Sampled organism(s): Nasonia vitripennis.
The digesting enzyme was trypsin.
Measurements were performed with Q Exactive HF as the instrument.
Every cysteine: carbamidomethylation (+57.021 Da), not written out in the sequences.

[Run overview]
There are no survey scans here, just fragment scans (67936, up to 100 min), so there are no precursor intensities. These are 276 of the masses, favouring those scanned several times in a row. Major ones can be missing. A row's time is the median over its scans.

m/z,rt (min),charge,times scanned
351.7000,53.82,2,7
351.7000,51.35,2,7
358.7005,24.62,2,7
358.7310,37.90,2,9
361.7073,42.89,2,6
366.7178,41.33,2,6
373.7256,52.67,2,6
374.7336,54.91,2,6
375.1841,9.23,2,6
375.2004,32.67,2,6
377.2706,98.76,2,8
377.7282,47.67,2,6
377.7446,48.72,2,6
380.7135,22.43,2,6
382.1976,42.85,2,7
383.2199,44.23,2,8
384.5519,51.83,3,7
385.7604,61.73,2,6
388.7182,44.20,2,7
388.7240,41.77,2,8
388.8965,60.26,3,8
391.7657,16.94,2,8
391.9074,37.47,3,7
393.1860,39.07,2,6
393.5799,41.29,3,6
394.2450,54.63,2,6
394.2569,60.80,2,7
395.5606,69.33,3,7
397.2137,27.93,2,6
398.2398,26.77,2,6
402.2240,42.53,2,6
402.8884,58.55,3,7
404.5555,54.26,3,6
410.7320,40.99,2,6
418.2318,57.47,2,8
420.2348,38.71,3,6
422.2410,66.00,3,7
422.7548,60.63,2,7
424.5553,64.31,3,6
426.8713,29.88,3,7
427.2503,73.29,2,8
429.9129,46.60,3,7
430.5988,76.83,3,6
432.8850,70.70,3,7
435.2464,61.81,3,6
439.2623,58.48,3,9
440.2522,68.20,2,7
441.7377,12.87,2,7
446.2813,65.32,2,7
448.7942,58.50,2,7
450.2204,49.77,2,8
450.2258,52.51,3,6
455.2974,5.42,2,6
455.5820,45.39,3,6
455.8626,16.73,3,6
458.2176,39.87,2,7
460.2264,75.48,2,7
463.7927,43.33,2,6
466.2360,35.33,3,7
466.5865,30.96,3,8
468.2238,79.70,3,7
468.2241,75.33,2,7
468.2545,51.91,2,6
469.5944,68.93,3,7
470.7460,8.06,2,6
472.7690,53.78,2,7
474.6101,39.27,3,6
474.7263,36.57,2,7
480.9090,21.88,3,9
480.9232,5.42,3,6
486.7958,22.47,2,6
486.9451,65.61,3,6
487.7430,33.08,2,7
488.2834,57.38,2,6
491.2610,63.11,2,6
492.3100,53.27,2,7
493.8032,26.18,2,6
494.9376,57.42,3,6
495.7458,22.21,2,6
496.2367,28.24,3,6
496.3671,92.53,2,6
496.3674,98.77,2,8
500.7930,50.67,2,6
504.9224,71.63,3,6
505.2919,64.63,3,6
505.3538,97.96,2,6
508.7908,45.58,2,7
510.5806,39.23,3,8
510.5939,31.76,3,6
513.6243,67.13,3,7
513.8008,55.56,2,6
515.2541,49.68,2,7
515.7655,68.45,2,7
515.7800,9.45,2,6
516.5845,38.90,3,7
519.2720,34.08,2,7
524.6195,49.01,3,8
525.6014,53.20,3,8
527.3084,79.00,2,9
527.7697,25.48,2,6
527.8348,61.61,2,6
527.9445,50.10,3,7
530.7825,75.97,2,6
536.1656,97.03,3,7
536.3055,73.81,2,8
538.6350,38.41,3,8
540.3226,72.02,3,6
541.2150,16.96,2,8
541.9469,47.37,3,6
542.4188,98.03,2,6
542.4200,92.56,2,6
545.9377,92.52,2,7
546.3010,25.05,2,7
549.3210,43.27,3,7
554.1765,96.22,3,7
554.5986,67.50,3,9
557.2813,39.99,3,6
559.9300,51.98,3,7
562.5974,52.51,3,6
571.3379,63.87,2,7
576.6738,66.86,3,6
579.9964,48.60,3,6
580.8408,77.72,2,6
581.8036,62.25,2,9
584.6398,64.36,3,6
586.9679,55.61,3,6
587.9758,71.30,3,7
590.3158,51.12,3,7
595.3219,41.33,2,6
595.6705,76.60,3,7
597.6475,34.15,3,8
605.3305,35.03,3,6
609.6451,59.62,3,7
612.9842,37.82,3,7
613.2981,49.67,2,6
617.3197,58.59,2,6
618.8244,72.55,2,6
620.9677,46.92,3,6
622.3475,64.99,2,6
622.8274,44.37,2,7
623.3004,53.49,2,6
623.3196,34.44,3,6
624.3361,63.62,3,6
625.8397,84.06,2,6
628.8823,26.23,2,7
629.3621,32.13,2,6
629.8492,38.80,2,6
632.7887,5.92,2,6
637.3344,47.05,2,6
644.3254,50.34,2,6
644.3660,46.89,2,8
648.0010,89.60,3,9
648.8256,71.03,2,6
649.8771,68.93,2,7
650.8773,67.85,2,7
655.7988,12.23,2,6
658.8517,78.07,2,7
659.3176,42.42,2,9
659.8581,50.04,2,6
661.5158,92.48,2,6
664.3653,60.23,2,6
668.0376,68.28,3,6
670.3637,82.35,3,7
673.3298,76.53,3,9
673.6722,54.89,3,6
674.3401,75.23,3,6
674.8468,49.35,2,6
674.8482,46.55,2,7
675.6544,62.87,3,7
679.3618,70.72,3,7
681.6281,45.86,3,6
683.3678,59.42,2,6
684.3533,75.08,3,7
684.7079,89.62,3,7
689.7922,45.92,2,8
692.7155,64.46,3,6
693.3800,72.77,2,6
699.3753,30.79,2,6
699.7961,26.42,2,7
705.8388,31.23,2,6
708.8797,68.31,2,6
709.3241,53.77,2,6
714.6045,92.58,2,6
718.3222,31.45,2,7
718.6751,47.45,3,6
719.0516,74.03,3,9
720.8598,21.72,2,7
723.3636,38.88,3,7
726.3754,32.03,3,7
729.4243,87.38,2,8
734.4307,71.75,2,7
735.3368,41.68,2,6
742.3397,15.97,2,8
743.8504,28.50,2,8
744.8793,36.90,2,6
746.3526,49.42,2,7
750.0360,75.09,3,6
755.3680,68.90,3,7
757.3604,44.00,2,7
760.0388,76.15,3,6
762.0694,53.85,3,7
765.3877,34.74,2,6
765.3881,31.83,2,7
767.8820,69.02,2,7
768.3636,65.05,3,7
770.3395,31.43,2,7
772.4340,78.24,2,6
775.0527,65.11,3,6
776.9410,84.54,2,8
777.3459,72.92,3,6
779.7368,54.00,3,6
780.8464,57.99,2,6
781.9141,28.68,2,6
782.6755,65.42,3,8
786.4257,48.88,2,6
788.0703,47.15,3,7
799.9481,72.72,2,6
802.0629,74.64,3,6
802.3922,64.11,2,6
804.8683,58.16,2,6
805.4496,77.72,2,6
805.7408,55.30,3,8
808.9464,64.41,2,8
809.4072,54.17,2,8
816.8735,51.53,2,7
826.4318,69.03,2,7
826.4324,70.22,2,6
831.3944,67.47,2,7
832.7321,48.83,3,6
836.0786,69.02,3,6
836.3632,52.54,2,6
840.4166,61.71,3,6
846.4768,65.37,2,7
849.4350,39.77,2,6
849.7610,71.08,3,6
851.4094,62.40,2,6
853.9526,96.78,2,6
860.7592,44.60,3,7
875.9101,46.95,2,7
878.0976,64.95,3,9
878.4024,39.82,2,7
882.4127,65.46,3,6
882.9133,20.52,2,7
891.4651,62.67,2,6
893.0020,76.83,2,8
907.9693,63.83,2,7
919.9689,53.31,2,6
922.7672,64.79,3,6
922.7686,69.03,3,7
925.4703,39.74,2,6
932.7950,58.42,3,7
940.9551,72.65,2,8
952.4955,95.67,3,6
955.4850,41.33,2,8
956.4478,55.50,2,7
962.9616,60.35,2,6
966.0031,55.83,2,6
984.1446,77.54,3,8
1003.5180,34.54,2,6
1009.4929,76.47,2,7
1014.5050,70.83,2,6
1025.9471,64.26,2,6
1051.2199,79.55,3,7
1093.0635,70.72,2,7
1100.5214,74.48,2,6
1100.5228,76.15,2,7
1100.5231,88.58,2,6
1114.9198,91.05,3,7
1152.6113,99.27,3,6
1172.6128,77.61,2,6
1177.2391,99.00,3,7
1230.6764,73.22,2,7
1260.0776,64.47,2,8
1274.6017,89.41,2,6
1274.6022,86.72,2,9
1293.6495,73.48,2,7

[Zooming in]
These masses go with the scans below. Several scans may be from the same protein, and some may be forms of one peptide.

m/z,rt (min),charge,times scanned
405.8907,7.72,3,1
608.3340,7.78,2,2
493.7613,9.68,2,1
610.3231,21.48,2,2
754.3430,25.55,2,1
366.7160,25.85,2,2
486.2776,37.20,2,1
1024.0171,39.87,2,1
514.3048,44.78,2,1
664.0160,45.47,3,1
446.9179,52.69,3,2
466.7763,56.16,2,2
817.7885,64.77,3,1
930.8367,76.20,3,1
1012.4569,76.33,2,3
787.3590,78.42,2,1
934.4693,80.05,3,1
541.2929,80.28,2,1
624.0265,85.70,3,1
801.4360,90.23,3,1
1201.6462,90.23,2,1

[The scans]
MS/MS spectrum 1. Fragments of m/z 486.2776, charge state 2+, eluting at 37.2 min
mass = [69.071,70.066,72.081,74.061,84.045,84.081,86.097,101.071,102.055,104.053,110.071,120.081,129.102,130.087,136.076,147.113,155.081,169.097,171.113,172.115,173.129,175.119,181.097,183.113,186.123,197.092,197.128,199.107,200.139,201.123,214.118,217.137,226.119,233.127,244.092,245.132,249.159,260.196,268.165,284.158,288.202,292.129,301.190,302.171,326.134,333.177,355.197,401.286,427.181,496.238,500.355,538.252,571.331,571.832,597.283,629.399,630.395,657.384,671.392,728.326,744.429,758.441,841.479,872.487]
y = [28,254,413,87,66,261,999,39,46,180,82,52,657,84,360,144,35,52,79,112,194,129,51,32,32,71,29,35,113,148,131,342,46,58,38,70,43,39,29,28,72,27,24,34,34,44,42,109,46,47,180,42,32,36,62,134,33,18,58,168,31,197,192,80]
Assignments: 175.119 y1 | 288.202 y2 | 401.286 y3 | 500.355 y4 | 629.399 y5 | 758.441 y6 | 872.487 y7 | 214.118 b2 | 197.092 b2-NH3 | 326.134 b3-NH3 | 186.123 a2 | 72.081 imm V | 84.045 imm E-H2O | 86.097 imm L/I | 102.055 imm E
First choice: VNEEVIIR - very high, 99%
Protein: NADH-cytochrome b5 reductase (100116753, A0A7M7GBZ2)

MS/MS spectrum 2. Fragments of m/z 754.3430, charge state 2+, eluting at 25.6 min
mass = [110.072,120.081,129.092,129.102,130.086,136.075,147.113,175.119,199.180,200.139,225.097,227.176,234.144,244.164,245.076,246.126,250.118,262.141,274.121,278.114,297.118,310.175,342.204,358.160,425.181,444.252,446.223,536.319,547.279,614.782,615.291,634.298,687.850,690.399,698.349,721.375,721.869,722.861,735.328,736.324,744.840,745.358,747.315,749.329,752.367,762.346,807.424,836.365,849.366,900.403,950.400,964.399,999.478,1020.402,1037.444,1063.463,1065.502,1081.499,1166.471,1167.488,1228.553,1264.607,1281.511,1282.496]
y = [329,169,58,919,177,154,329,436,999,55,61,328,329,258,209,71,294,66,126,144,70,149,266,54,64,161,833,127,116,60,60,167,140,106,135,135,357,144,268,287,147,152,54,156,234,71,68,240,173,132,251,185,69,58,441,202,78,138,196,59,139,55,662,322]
Assignments: 147.113 y1 | 234.144 y2 | 446.223 y4 | 547.279 y5 | 634.298 y6 | 749.329 y7 | 836.365 y8 | 950.400 y9 | 1037.444 y10 | 1166.471 y11 | 1281.511 y12 | 227.176 b2 | 342.204 b3 | 129.102 y1-H2O | 130.086 y1-NH3 | 1020.402 y10-NH3 | 199.180 a2 | 245.076 internal DE | 358.160 internal LDE
First choice: LLDESNSDSTPDSK - very high, 99%
Protein: Major facilitator superfamily (MFS) profile domain-containing protein (100124063, A0A7M7HA26)

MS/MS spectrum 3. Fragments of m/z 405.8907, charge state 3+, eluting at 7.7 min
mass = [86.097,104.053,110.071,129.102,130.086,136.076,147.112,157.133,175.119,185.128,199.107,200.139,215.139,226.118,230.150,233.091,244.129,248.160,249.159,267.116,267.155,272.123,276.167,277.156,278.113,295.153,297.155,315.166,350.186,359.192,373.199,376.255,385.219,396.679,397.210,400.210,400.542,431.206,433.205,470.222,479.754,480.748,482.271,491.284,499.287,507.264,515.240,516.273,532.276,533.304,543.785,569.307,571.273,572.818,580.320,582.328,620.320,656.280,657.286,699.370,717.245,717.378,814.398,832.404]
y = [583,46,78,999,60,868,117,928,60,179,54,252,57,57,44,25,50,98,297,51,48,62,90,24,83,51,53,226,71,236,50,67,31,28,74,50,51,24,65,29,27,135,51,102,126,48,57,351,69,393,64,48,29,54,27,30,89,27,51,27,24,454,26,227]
Assignments: 147.112 y1 | 248.160 y2 | 376.255 y3 | 491.284 y4 | 620.320 y5 | 717.378 y6 | 359.192 y6++ | 832.404 y7 | 480.748 y8++ | 516.273 y9++ | 572.818 y10++ | 185.128 b2 | 499.287 b5 | 129.102 y1-H2O | 130.086 y1-NH3 | 230.150 y2-H2O | 699.370 y6-H2O | 350.186 y6-H2O++ | 814.398 y7-H2O | 507.264 y9-H2O++ | 157.133 a2 | 400.210 precursor-NH3+++ | 200.139 internal AK | 244.129 internal KD | 315.166 internal AKD | 470.222 internal KDPE | 571.273 internal PEDKT | 86.097 imm L/I | 400.542 precursor-NH3+++ M+1
First choice: AIAKDPEDKTK - very high, 99%
Protein: NADH-cytochrome b5 reductase (100116753, A0A7M7GBZ2)

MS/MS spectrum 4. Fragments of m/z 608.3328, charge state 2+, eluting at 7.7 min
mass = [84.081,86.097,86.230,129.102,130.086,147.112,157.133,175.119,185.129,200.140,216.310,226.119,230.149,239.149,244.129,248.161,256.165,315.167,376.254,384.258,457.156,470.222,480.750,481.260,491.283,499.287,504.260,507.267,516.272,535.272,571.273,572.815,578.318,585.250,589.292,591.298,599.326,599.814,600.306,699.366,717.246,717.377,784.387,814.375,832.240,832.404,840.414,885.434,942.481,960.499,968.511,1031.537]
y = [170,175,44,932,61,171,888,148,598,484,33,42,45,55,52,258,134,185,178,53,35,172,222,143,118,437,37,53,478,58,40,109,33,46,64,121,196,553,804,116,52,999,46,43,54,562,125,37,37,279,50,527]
Same neutral mass as scan 3, in a different charge state and at about the same time. Recurring here: scan 3's y2, y3, y4, y6, y7, y8++, y9++ and y10++.
Assignments: 147.112 y1 | 248.161 y2 | 376.254 y3 | 491.283 y4 | 717.377 y6 | 832.404 y7 | 960.499 y8 | 480.750 y8++ | 1031.537 y9 | 516.272 y9++ | 572.815 y10++ | 185.129 b2 | 256.165 b3 | 384.258 b4 | 499.287 b5 | 840.414 b8 | 968.511 b9 | 535.272 b10++ | 129.102 y1-H2O | 130.086 y1-NH3 | 230.149 y2-H2O | 699.366 y6-H2O | 942.481 y8-H2O | 507.267 y9-H2O++ | 157.133 a2 | 599.326 precursor-H2O++ | 599.814 precursor-NH3++ | 200.140 internal AK | 244.129 internal KD | 315.167 internal AKD | 457.156 internal DPED | 470.222 internal KDPE | 571.273 internal PEDKT | 84.081 imm K-NH3 | 86.097 imm L/I
First choice: AIAKDPEDKTK - very high, 99%
Protein: NADH-cytochrome b5 reductase (100116753, A0A7M7GBZ2)

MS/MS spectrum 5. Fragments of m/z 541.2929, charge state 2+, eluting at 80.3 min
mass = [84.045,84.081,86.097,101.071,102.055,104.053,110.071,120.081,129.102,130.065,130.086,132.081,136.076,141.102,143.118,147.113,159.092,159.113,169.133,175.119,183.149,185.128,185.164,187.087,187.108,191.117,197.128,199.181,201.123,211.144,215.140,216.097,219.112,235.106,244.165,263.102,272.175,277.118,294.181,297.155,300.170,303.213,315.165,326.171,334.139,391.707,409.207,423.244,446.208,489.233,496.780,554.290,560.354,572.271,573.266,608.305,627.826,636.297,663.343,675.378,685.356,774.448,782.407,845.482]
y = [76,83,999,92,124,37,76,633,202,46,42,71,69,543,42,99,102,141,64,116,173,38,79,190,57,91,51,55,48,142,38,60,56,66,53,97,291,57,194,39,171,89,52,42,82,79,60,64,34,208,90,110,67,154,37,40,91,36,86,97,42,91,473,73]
Assignments: 147.113 y1 | 294.181 y2 | 409.207 y3 | 572.271 y4 | 685.356 y5 | 782.407 y6 | 391.707 y6++ | 300.170 b2 | 129.102 y1-H2O | 130.086 y1-NH3 | 272.175 a2 | 183.149 internal PI-CO | 211.144 internal PI | 235.106 internal DF-CO | 263.102 internal DF | 489.233 internal PIYD | 636.297 internal PIYDF | 84.081 imm K-NH3 | 86.097 imm L/I | 120.081 imm F | 136.076 imm Y | 159.092 imm W
First choice: LWPIYDFK - high, 90%
Protein: Purple acid phosphatase (A0A7M7LMF6)

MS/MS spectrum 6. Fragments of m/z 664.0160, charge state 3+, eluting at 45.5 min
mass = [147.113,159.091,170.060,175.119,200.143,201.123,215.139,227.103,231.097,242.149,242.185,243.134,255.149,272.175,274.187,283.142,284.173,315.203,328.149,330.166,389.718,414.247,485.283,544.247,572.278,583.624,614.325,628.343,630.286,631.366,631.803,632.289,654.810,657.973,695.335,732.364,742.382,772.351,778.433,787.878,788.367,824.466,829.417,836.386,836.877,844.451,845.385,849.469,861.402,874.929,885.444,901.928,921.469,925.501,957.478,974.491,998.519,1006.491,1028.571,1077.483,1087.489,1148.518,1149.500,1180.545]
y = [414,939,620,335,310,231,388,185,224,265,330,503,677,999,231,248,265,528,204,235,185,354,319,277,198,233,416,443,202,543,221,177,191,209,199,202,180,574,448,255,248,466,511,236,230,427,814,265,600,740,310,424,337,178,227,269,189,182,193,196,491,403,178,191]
Assignments: 147.113 y1 | 315.203 y3 | 631.366 y6 | 778.433 y7 | 389.718 y7++ | 849.469 y8 | 1180.545 y11 | 654.810 y12++ | 874.929 y16++ | 583.624 y16+++ | 242.185 b2 | 925.501 b8 | 201.123 y2-NH3 | 614.325 y6-NH3 | 829.417 b15-H2O++ | 328.149 internal PET
First choice: KLPETIQDSEAFGMKPAK - very high, 99%
Protein: Major facilitator superfamily (MFS) profile domain-containing protein (100124063, A0A7M7HA26)
Probable second peptide in the scan: VEHTGLLNGLQSQEAPAAR [z=3] - 175.119 y1 | 414.247 y4 | 485.283 y5 | 742.382 y7 | 957.478 y9

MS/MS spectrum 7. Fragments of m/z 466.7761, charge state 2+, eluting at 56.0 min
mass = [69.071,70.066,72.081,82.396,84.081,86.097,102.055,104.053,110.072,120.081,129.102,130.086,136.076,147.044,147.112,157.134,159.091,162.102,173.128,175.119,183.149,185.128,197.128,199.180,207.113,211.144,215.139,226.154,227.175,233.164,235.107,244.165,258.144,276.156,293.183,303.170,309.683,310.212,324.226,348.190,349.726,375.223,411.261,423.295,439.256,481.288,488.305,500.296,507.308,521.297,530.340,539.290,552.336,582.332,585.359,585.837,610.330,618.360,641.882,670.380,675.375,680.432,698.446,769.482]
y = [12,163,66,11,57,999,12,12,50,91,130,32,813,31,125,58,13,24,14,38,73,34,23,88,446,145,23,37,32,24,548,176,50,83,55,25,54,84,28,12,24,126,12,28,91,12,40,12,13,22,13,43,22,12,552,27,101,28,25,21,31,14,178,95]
Assignments: 147.112 y1 | 276.156 y2 | 375.223 y3 | 488.305 y4 | 585.359 y5 | 293.183 y5++ | 698.446 y6 | 349.726 y6++ | 769.482 y7 | 235.107 b2 | 348.190 b3 | 129.102 y1-H2O | 130.086 y1-NH3 | 258.144 y2-H2O | 680.432 y6-H2O | 207.113 a2 | 157.134 internal AL-CO | 183.149 internal LP-CO | 185.128 internal AL | 211.144 internal LP | 310.212 internal PLV | 324.226 internal LPL | 423.295 internal LPLV | 439.256 internal PLVE | 70.066 imm P | 72.081 imm V | 84.081 imm K-NH3 | 86.097 imm L/I | 102.055 imm E | 136.076 imm Y
First choice: YALPLVEK - very high, 99%
Protein: NADH-cytochrome b5 reductase (100116753, A0A7M7GBZ2)

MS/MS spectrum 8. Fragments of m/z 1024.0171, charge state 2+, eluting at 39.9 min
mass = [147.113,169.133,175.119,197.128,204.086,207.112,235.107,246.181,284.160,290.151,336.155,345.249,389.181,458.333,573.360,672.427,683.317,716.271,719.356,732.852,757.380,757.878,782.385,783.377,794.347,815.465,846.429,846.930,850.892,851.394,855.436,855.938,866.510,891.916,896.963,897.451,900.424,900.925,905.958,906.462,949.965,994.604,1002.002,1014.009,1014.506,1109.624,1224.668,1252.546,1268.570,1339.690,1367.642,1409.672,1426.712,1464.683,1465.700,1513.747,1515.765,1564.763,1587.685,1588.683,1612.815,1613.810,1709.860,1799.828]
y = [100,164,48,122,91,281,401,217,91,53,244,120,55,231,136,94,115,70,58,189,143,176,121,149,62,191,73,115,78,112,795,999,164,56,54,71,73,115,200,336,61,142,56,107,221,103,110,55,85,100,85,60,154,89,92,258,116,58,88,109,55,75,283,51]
Assignments: 147.113 y1 | 246.181 y2 | 345.249 y3 | 458.333 y4 | 573.360 y5 | 672.427 y6 | 866.510 y8 | 994.604 y9 | 1109.624 y10 | 1339.690 y12 | 1426.712 y13 | 1513.747 y14 | 757.380 y14++ | 1612.815 y15 | 1709.860 y16 | 855.436 y16++ | 905.958 y17++ | 235.107 b2 | 336.155 b3 | 1587.685 b15 | 794.347 b15++ | 850.892 b16++ | 1799.828 b17 | 900.424 b17++ | 949.965 b18++ | 846.429 y16-H2O++ | 846.930 y16-NH3++ | 896.963 y17-H2O++ | 897.451 y17-NH3++ | 891.916 b17-NH3++ | 207.112 a2 | 1014.009 precursor-H2O++ | 1014.506 precursor-NH3++ | 169.133 internal PV-CO | 197.128 internal PV | 284.160 internal PVS | 757.878 y14++ M+1 | 851.394 b16++ M+1 | 855.938 y16++ M+1 | 900.925 b17++ M+1 | 906.462 y17++ M+1 | 1588.683 b15 M+1 | 1613.810 y15 M+1
First choice: AYTPVSSDDDKGHVDLVVK via the M+2 peak - very high, 99%
Protein: NADH-cytochrome b5 reductase (100116753, A0A7M7GBZ2)

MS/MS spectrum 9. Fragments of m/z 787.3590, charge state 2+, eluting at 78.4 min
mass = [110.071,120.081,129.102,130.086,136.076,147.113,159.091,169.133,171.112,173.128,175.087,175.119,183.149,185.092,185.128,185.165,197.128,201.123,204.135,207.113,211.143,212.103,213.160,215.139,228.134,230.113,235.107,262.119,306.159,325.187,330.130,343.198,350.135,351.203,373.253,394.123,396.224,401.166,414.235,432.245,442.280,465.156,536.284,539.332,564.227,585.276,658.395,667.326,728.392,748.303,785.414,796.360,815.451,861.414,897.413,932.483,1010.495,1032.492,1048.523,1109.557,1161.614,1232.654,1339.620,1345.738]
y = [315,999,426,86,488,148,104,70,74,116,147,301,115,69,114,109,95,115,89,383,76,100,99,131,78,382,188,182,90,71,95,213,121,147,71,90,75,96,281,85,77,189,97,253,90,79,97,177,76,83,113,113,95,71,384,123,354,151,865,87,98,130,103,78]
Assignments: 147.113 y1 | 204.135 y2 | 351.203 y3 | 536.284 y5 | 667.326 y6 | 796.360 y7 | 897.413 y8 | 1010.495 y9 | 1109.557 y10 | 1339.620 y12 | 235.107 b2 | 350.135 b3 | 465.156 b4 | 564.227 b5 | 129.102 y1-H2O | 130.086 y1-NH3 | 207.113 a2 | 330.130 internal DDV | 394.123 internal YDD | 120.081 imm F | 136.076 imm Y
First choice: AYDDVITEMGQFGK - high, 90%
Protein: Major facilitator superfamily (MFS) profile domain-containing protein (100124063, A0A7M7HA26)

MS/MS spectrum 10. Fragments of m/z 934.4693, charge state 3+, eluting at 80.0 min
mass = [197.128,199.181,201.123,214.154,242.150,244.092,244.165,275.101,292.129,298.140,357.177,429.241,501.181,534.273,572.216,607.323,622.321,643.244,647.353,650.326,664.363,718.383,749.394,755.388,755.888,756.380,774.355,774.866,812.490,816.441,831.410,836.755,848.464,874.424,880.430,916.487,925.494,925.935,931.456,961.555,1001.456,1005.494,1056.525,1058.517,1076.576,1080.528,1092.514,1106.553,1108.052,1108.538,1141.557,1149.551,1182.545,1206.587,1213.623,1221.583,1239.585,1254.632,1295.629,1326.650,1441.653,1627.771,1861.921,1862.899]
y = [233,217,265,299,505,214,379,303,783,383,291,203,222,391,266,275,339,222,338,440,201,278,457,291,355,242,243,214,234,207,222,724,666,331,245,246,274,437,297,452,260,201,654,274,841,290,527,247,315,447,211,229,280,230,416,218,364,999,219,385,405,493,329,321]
Assignments: 650.326 y5 | 749.394 y6 | 848.464 y7 | 961.555 y8 | 1076.576 y9 | 1213.623 y10 | 607.323 y10++ | 1861.921 y16 | 931.456 y16++ | 1056.525 y18++ | 1254.632 y22++ | 836.755 y22+++ | 292.129 b2 | 275.101 b2-NH3 | 298.140 internal PEA | 647.353 internal PEAVHI
First choice: YQPEAVHIAYGEDIHDIVVTWSTR via the M+2 peak - high, 90%
Protein: Purple acid phosphatase (A0A7M7LMF6)

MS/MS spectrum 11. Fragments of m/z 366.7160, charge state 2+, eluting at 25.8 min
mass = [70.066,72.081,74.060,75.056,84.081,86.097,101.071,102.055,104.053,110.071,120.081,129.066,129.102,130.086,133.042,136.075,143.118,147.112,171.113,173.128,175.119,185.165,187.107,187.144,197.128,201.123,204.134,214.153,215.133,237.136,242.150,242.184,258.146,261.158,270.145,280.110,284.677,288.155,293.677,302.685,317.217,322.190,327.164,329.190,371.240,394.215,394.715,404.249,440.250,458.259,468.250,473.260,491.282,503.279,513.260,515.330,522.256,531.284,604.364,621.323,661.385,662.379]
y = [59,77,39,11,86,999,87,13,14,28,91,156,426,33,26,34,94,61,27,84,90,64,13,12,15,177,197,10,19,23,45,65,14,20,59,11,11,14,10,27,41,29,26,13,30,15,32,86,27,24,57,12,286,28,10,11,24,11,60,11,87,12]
Assignments: 204.134 y2 | 317.217 y3 | 404.249 y4 | 491.282 y5 | 604.364 y6 | 302.685 y6++ | 661.385 y7 | 129.066 b2 | 242.150 b3 | 187.107 y2-NH3 | 237.136 y5-H2O++ | 293.677 y6-H2O++ | 322.190 y7-H2O++ | 101.071 a2 | 214.153 a3 | 143.118 internal GL-CO | 171.113 internal GL | 173.128 internal LS-CO | 201.123 internal LS | 242.184 internal LK | 258.146 internal GLS | 270.145 internal LSS-H2O | 288.155 internal LSS | 84.081 imm K-NH3 | 86.097 imm L/I
First choice: AGLSSLKG - very high, 99%
Protein: T-complex protein 1 subunit zeta (100116924, A0A7M7G7V0)

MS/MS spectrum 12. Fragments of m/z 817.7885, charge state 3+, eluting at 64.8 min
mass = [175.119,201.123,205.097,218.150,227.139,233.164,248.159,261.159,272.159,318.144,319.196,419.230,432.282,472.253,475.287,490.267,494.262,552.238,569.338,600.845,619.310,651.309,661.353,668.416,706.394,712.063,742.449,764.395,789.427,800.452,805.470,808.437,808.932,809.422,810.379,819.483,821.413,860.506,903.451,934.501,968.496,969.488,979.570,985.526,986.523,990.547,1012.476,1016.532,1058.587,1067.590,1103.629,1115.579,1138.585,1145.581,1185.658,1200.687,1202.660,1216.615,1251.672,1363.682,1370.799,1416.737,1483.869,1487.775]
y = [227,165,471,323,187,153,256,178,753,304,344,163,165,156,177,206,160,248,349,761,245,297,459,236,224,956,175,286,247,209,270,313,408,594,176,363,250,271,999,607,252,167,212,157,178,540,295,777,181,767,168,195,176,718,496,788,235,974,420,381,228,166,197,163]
Assignments: 218.150 y2 | 319.196 y3 | 432.282 y4 | 569.338 y5 | 668.416 y6 | 805.470 y7 | 990.547 y9 | 1103.629 y10 | 1200.687 y11 | 600.845 y11++ | 1370.799 y13 | 1483.869 y14 | 742.449 y14++ | 860.506 y16++ | 1067.590 y20++ | 712.063 y20+++ | 205.097 b2 | 968.496 b9 | 1138.585 b11 | 1251.672 b12 | 201.123 y2-NH3 | 1058.587 b20-NH3++ | 552.238 internal PTSEH | 651.309 internal PTSEHV
First choice: FGLPTSEHVLGLPIGQHVHLTAK - very high, 99%
Protein: NADH-cytochrome b5 reductase (100116753, A0A7M7GBZ2)
Probable second peptide in the scan: SALFAEINQGENITK [z=2] - 248.159 y2 | 272.159 b3 | 419.230 b4 | 475.287 y4 | 490.267 b5 | 619.310 b6 | 661.353 y6 | 903.451 y8 | 1016.532 y9 | 1145.581 y10 | 1216.615 y11 | 1363.682 y12

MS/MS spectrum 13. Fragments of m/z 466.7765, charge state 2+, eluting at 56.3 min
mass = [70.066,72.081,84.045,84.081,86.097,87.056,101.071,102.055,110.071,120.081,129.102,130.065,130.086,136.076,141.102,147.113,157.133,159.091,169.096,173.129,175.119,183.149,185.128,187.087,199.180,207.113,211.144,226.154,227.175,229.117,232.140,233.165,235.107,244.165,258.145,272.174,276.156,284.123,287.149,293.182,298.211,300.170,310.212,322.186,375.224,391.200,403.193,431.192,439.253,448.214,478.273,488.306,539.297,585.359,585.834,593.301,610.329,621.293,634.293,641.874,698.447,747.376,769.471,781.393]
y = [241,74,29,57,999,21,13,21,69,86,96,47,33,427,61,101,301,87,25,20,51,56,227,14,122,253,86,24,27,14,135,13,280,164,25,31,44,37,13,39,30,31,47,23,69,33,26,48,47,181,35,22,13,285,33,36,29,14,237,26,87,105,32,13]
The same precursor as scan 7 and at about the same time. Recurring here: scan 7's y1, y2, y3, y4, y5, y5++, y6 and y7.
Assignments: 147.113 y1 | 276.156 y2 | 375.224 y3 | 488.306 y4 | 585.359 y5 | 293.182 y5++ | 698.447 y6 | 769.471 y7 | 235.107 b2 | 129.102 y1-H2O | 130.086 y1-NH3 | 258.145 y2-H2O | 207.113 a2 | 183.149 internal LP-CO | 211.144 internal LP | 229.117 internal VE | 310.212 internal PLV | 439.253 internal PLVE | 70.066 imm P | 72.081 imm V | 84.045 imm E-H2O | 84.081 imm K-NH3 | 86.097 imm L/I | 102.055 imm E | 136.076 imm Y
First choice: YALPLVEK - very high, 99%
Protein: NADH-cytochrome b5 reductase (100116753, A0A7M7GBZ2)
Probable second peptide in the scan: ALLWTDGR [z=2] - 175.119 y1 | 185.128 b2 | 232.140 y2 | 298.211 b3 | 448.214 y4 | 634.293 y5 | 747.376 y6

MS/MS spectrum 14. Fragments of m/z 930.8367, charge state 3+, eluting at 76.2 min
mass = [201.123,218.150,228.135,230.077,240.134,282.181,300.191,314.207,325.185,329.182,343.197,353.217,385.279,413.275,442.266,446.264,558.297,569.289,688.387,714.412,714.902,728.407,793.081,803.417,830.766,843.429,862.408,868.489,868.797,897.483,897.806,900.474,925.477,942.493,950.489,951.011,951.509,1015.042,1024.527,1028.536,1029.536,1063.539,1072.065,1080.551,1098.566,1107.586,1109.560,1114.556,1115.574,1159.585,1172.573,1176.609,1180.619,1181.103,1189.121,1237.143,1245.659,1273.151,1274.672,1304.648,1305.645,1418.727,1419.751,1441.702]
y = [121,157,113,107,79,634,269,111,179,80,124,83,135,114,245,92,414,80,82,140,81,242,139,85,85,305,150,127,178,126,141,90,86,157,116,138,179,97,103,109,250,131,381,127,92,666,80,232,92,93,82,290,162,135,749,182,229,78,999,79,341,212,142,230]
Assignments: 218.150 y2 | 446.264 y4 | 688.387 y6 | 714.412 y12++ | 951.011 y16++ | 1015.042 y17++ | 1072.065 y18++ | 1107.586 y19++ | 1189.121 y20++ | 1245.659 y21++ | 897.483 y23+++ | 300.191 b3 | 413.275 b4 | 1237.143 b21++ | 201.123 y2-NH3 | 942.493 y16-NH3++ | 282.181 b3-H2O | 385.279 a4 | 314.207 internal SLL | 951.509 y16++ M+1
First choice: VSLLYANQTEKDILLRDELEEVAK via the M+1 peak - very high, 99%
Protein: NADH-cytochrome b5 reductase (100116753, A0A7M7GBZ2)

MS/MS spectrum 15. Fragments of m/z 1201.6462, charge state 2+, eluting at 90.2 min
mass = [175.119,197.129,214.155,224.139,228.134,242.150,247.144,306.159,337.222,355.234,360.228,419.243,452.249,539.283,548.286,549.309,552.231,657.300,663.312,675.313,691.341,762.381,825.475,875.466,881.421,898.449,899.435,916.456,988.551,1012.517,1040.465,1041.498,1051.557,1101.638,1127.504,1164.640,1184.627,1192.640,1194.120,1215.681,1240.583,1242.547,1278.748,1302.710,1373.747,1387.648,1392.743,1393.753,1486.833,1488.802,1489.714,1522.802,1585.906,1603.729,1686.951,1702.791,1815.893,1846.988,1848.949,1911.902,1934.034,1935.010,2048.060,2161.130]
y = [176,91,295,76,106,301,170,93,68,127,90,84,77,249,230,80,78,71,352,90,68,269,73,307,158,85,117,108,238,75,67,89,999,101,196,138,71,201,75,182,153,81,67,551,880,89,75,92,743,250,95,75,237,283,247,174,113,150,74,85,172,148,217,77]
Assignments: 175.119 y1 | 306.159 y2 | 419.243 y3 | 548.286 y4 | 663.312 y5 | 762.381 y6 | 875.466 y7 | 988.551 y8 | 1101.638 y9 | 1215.681 y10 | 1302.710 y11 | 1373.747 y12 | 1486.833 y13 | 1585.906 y14 | 1686.951 y15 | 1846.988 y16 | 2048.060 y18 | 2161.130 y19 | 242.150 b2 | 355.234 b3 | 916.456 b8 | 224.139 b2-H2O | 337.222 b3-H2O | 452.249 b4-NH3 | 539.283 b5-NH3 | 898.449 b8-H2O | 899.435 b8-NH3 | 1012.517 b9-NH3 | 214.155 a2 | 1192.640 precursor-H2O++ | 228.134 internal IN
First choice: QIINSCTVIASNLLLVDEIMR - very high, 99%
Protein: T-complex protein 1 subunit zeta (100116924, A0A7M7G7V0)

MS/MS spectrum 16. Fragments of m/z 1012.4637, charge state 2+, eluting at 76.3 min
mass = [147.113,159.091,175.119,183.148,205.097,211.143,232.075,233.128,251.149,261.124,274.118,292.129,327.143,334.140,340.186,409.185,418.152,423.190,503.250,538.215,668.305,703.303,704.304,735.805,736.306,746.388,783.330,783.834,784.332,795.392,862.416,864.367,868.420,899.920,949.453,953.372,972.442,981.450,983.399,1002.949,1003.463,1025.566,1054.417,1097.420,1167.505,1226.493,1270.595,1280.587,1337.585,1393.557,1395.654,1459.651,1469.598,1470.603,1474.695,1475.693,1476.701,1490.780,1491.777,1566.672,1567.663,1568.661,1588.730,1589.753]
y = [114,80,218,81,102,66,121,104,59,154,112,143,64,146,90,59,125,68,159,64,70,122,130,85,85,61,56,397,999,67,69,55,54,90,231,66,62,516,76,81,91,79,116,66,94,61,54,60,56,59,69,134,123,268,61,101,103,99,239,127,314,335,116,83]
Assignments: none
First choice: not identified

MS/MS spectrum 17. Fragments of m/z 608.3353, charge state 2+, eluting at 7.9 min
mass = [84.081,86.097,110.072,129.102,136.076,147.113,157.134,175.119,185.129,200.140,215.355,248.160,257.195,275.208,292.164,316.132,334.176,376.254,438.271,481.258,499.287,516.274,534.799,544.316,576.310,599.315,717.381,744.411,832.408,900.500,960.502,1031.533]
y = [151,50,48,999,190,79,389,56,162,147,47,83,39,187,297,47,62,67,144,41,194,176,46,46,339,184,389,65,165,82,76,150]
Same precursor as scan 4 and at about the same time. Recurring here: scan 4's y1, y2, y3, y6, y7, y8, y9 and y9++.
Assignments: 147.113 y1 | 248.160 y2 | 376.254 y3 | 717.381 y6 | 832.408 y7 | 960.502 y8 | 1031.533 y9 | 516.274 y9++ | 185.129 b2 | 499.287 b5 | 129.102 y1-H2O | 157.134 a2 | 84.081 imm K-NH3 | 86.097 imm L/I
First choice: AIAKDPEDKTK - very high, 99%
Protein: NADH-cytochrome b5 reductase (100116753, A0A7M7GBZ2)

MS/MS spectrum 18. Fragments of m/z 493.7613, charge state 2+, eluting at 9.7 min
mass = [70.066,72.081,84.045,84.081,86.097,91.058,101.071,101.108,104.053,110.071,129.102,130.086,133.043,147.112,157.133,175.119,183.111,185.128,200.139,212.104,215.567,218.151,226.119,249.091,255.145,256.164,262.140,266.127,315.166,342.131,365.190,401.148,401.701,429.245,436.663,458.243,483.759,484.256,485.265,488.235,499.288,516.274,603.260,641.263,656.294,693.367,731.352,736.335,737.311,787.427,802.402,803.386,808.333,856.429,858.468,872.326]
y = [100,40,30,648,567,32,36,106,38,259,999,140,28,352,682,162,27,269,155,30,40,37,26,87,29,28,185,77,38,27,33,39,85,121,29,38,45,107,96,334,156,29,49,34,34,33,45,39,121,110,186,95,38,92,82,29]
Compared with scan 3, this peptide measures about 229.14 Da lighter. Shared peaks include that scan's b2, b5 and y1. Shifted by that mass, divided by the ion's charge: that scan's y4 to 262.140 (y2 here), y6 to 488.235 (y4 here), y7 to 603.260 (y5 here), y9++ to 401.701 (y7++ here), y10++ to 458.243 (y8++ here).
Assignments: 147.112 y1 | 262.140 y2 | 488.235 y4 | 603.260 y5 | 731.352 y6 | 802.402 y7 | 401.701 y7++ | 458.243 y8++ | 185.128 b2 | 256.164 b3 | 499.288 b5 | 129.102 y1-H2O | 130.086 y1-NH3 | 157.133 a2 | 315.166 internal AKD | 342.131 internal DPE | 70.066 imm P | 84.045 imm E-H2O | 84.081 imm K-NH3 | 86.097 imm L/I | 101.108 imm K
First choice: AIAKDPEDK - very high, 99%
Protein: NADH-cytochrome b5 reductase (100116753, A0A7M7GBZ2)
Probable second peptide in the scan: KASALSPNAK [z=2] - 200.139 b2 | 218.151 y2 | 429.245 y4 | 516.274 y5 | 787.427 y8 | 858.468 y9

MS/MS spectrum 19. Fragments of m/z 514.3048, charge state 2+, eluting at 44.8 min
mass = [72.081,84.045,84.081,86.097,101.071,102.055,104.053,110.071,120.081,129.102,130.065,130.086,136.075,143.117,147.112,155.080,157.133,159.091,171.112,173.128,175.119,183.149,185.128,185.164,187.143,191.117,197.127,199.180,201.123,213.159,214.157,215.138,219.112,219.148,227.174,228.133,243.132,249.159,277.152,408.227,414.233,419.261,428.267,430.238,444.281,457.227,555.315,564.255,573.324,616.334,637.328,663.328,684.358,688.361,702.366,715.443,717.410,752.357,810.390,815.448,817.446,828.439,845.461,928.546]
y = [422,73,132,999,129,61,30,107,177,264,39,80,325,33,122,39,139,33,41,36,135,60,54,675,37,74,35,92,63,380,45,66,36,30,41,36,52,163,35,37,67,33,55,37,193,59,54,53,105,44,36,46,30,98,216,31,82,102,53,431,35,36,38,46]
Assignments: 147.112 y1 | 444.281 y4 | 573.324 y5 | 702.366 y6 | 815.448 y7 | 408.227 y7++ | 213.159 b2 | 129.102 y1-H2O | 130.086 y1-NH3 | 555.315 y5-H2O | 684.358 y6-H2O | 185.164 a2 | 173.128 internal TV-CO | 199.180 internal LL-CO | 201.123 internal TV | 215.138 internal LE-CO | 227.174 internal LL | 243.132 internal LE | 72.081 imm V | 84.045 imm E-H2O | 84.081 imm K-NH3 | 86.097 imm L/I | 102.055 imm E
First choice: VLLEEPTVK - very high, 99%
Protein: NADH-cytochrome b5 reductase (100116753, A0A7M7GBZ2)

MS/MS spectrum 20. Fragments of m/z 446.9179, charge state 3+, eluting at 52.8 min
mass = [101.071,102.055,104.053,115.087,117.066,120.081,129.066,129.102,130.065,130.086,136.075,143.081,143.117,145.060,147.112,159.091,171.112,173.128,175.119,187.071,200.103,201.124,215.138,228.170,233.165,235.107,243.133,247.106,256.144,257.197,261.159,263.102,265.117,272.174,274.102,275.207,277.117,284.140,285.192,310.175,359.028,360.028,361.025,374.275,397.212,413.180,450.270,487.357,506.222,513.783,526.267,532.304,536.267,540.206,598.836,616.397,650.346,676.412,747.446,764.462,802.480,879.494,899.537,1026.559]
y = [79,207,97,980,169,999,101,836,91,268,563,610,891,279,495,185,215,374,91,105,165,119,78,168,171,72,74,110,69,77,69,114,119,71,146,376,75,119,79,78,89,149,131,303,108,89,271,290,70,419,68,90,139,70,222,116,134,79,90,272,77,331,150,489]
Assignments: 147.112 y1 | 275.207 y2 | 374.275 y3 | 487.357 y4 | 764.462 y6 | 879.494 y7 | 1026.559 y8 | 513.783 y8++ | 598.836 y10++ | 143.081 b2 | 200.103 b3 | 129.102 y1-H2O | 130.086 y1-NH3 | 257.197 y2-H2O | 115.087 a2 | 101.071 internal AG-CO | 129.066 internal AG | 143.117 internal GI-CO | 171.112 internal GI | 228.170 internal VK | 233.165 internal IF-CO | 235.107 internal FD-CO | 261.159 internal IF | 263.102 internal FD | 506.222 internal DNYI | 540.206 internal FDNY | 120.081 imm F | 136.075 imm Y
First choice: AAGIFDNYIVKK - very high, 99%
Protein: T-complex protein 1 subunit zeta (100116924, A0A7M7G7V0)

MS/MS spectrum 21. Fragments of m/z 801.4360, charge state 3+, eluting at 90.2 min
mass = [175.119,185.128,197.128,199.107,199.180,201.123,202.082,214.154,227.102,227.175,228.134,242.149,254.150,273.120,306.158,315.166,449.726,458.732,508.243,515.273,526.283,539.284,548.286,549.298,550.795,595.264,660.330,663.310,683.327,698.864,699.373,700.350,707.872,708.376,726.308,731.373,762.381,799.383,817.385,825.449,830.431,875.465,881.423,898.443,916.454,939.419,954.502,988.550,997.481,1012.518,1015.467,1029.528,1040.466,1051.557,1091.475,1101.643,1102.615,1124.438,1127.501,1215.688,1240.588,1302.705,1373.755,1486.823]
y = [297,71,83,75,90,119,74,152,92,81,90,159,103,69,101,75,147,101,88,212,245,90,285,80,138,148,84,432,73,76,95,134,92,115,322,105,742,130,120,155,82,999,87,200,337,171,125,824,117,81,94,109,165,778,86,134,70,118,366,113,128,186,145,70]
Same neutral mass as scan 15, at another charge and at about the same time. Shared peaks include that scan's y6, y7, y8, y9, y10, y11, y12 and y13.
Assignments: 175.119 y1 | 306.158 y2 | 548.286 y4 | 663.310 y5 | 762.381 y6 | 875.465 y7 | 988.550 y8 | 1101.643 y9 | 1215.688 y10 | 1302.705 y11 | 1373.755 y12 | 1486.823 y13 | 242.149 b2 | 817.385 b7 | 916.454 b8 | 1029.528 b9 | 539.284 b5-NH3 | 799.383 b7-H2O | 898.443 b8-H2O | 1012.518 b9-NH3 | 214.154 a2 | 185.128 internal IA | 199.180 internal II-CO | 201.123 internal TV | 202.082 internal NS | 227.175 internal II | 228.134 internal IN | 273.120 internal ASN | 315.166 internal INS
First choice: QIINSCTVIASNLLLVDEIMR - high, 90%
Protein: T-complex protein 1 subunit zeta (100116924, A0A7M7G7V0)

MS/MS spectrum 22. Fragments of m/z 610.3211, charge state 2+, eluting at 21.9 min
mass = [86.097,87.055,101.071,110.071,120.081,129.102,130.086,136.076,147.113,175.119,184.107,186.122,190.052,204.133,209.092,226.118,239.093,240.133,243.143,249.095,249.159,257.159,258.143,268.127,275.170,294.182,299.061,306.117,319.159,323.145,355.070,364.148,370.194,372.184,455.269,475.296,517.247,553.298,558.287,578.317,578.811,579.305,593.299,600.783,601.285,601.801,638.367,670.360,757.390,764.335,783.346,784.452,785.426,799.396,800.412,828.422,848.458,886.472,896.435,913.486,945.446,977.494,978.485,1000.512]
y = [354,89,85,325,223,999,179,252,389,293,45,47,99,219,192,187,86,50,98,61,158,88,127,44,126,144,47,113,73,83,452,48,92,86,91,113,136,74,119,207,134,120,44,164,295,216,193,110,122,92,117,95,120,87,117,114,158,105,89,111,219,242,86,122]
Assignments: 147.113 y1 | 275.170 y2 | 848.458 y7 | 977.494 y8 | 553.298 y9++ | 243.143 b2 | 372.184 b3 | 129.102 y1-H2O | 130.086 y1-NH3 | 257.159 y2-H2O | 258.143 y2-NH3 | 784.452 y7-CH4SO | 226.118 b2-NH3 | 87.055 a1 | 578.317 precursor-CH4SO++ | 601.801 precursor-NH3++ | 86.097 imm L/I | 101.071 imm Q
First choice: NKEAM(ox)ELLQK - high, 90%
Protein: Major facilitator superfamily (MFS) profile domain-containing protein (100124063, A0A7M7HA26)

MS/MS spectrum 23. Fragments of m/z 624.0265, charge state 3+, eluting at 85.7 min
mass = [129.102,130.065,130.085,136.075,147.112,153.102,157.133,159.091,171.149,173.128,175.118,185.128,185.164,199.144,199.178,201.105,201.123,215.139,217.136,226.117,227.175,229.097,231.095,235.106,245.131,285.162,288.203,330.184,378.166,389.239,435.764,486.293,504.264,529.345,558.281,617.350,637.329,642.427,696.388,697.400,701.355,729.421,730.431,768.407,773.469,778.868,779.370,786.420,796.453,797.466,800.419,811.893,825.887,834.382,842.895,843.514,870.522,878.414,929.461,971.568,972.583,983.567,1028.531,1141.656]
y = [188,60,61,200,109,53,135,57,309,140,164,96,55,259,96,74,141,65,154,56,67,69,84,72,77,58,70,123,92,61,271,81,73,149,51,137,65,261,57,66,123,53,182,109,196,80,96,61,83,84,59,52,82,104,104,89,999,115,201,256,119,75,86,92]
Assignments: 175.118 y1 | 288.203 y2 | 529.345 y4 | 642.427 y5 | 773.469 y6 | 870.522 y7 | 435.764 y7++ | 971.568 y8 | 486.293 y8++ | 199.144 b2 | 330.184 b3 | 786.420 b9 | 768.407 b9-H2O | 171.149 a2 | 157.133 internal IA-CO | 185.128 internal IA | 199.178 internal LI-CO | 215.139 internal IT | 217.136 internal MI-CO | 227.175 internal LI | 245.131 internal MI
First choice: VVMIAGGTGITPMLQLIR - very high, 99%
Protein: NADH-cytochrome b5 reductase (100116753, A0A7M7GBZ2)

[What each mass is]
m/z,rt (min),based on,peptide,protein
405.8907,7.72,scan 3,AIAKDPEDKTK,NADH-cytochrome b5 reductase (A0A7M7GBZ2)
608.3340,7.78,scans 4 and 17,AIAKDPEDKTK,NADH-cytochrome b5 reductase (A0A7M7GBZ2)
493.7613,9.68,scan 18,AIAKDPEDK,NADH-cytochrome b5 reductase (A0A7M7GBZ2)
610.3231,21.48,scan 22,NKEAM(ox)ELLQK,Major facilitator superfamily (MFS) profile domain-containing protein (A0A7M7HA26)
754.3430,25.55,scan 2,LLDESNSDSTPDSK,Major facilitator superfamily (MFS) profile domain-containing protein (A0A7M7HA26)
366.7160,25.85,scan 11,AGLSSLKG,T-complex protein 1 subunit zeta (A0A7M7G7V0)
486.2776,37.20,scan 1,VNEEVIIR,NADH-cytochrome b5 reductase (A0A7M7GBZ2)
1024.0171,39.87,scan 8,AYTPVSSDDDKGHVDLVVK via the M+2 peak,NADH-cytochrome b5 reductase (A0A7M7GBZ2)
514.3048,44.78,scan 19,VLLEEPTVK,NADH-cytochrome b5 reductase (A0A7M7GBZ2)
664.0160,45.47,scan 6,KLPETIQDSEAFGMKPAK,Major facilitator superfamily (MFS) profile domain-containing protein (A0A7M7HA26)
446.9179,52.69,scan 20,AAGIFDNYIVKK,T-complex protein 1 subunit zeta (A0A7M7G7V0)
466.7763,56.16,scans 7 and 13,YALPLVEK,NADH-cytochrome b5 reductase (A0A7M7GBZ2)
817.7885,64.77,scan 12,FGLPTSEHVLGLPIGQHVHLTAK,NADH-cytochrome b5 reductase (A0A7M7GBZ2)
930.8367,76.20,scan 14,VSLLYANQTEKDILLRDELEEVAK via the M+1 peak,NADH-cytochrome b5 reductase (A0A7M7GBZ2)
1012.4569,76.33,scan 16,unassigned,-
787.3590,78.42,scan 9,AYDDVITEMGQFGK,Major facilitator superfamily (MFS) profile domain-containing protein (A0A7M7HA26)
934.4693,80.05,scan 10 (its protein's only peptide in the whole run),YQPEAVHIAYGEDIHDIVVTWSTR via the M+2 peak,Purple acid phosphatase (A0A7M7LMF6) (rests on one peptide)
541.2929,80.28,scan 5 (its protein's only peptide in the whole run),LWPIYDFK,Purple acid phosphatase (A0A7M7LMF6) (rests on one peptide)
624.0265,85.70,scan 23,VVMIAGGTGITPMLQLIR,NADH-cytochrome b5 reductase (A0A7M7GBZ2)
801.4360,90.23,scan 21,QIINSCTVIASNLLLVDEIMR,T-complex protein 1 subunit zeta (A0A7M7G7V0)
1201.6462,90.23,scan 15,QIINSCTVIASNLLLVDEIMR,T-complex protein 1 subunit zeta (A0A7M7G7V0)

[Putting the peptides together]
- Scans 1, 3, 4, 7, 8, 12, 13, 14, 17, 18, 19 and 23: 9 peptides of NADH-cytochrome b5 reductase (100116753, A0A7M7GBZ2). These scans cover residues 48-64, 76-125 and 189-241 of its 315 residues.
- Scans 2, 6, 9 and 22: 4 peptides of Major facilitator superfamily (MFS) profile domain-containing protein (100124063, A0A7M7HA26). These scans cover residues 2-15, 289-298, 315-328 and 517-534 of its 556 residues.
- Scans 5 and 10: 2 peptides of Purple acid phosphatase (A0A7M7LMF6). These scans cover residues 37-60 and 349-356 of its 450 residues.
- Scans 11, 15, 20 and 21: 3 peptides of T-complex protein 1 subunit zeta (100116924, A0A7M7G7V0). These scans cover residues 491-531 of its 531 residues.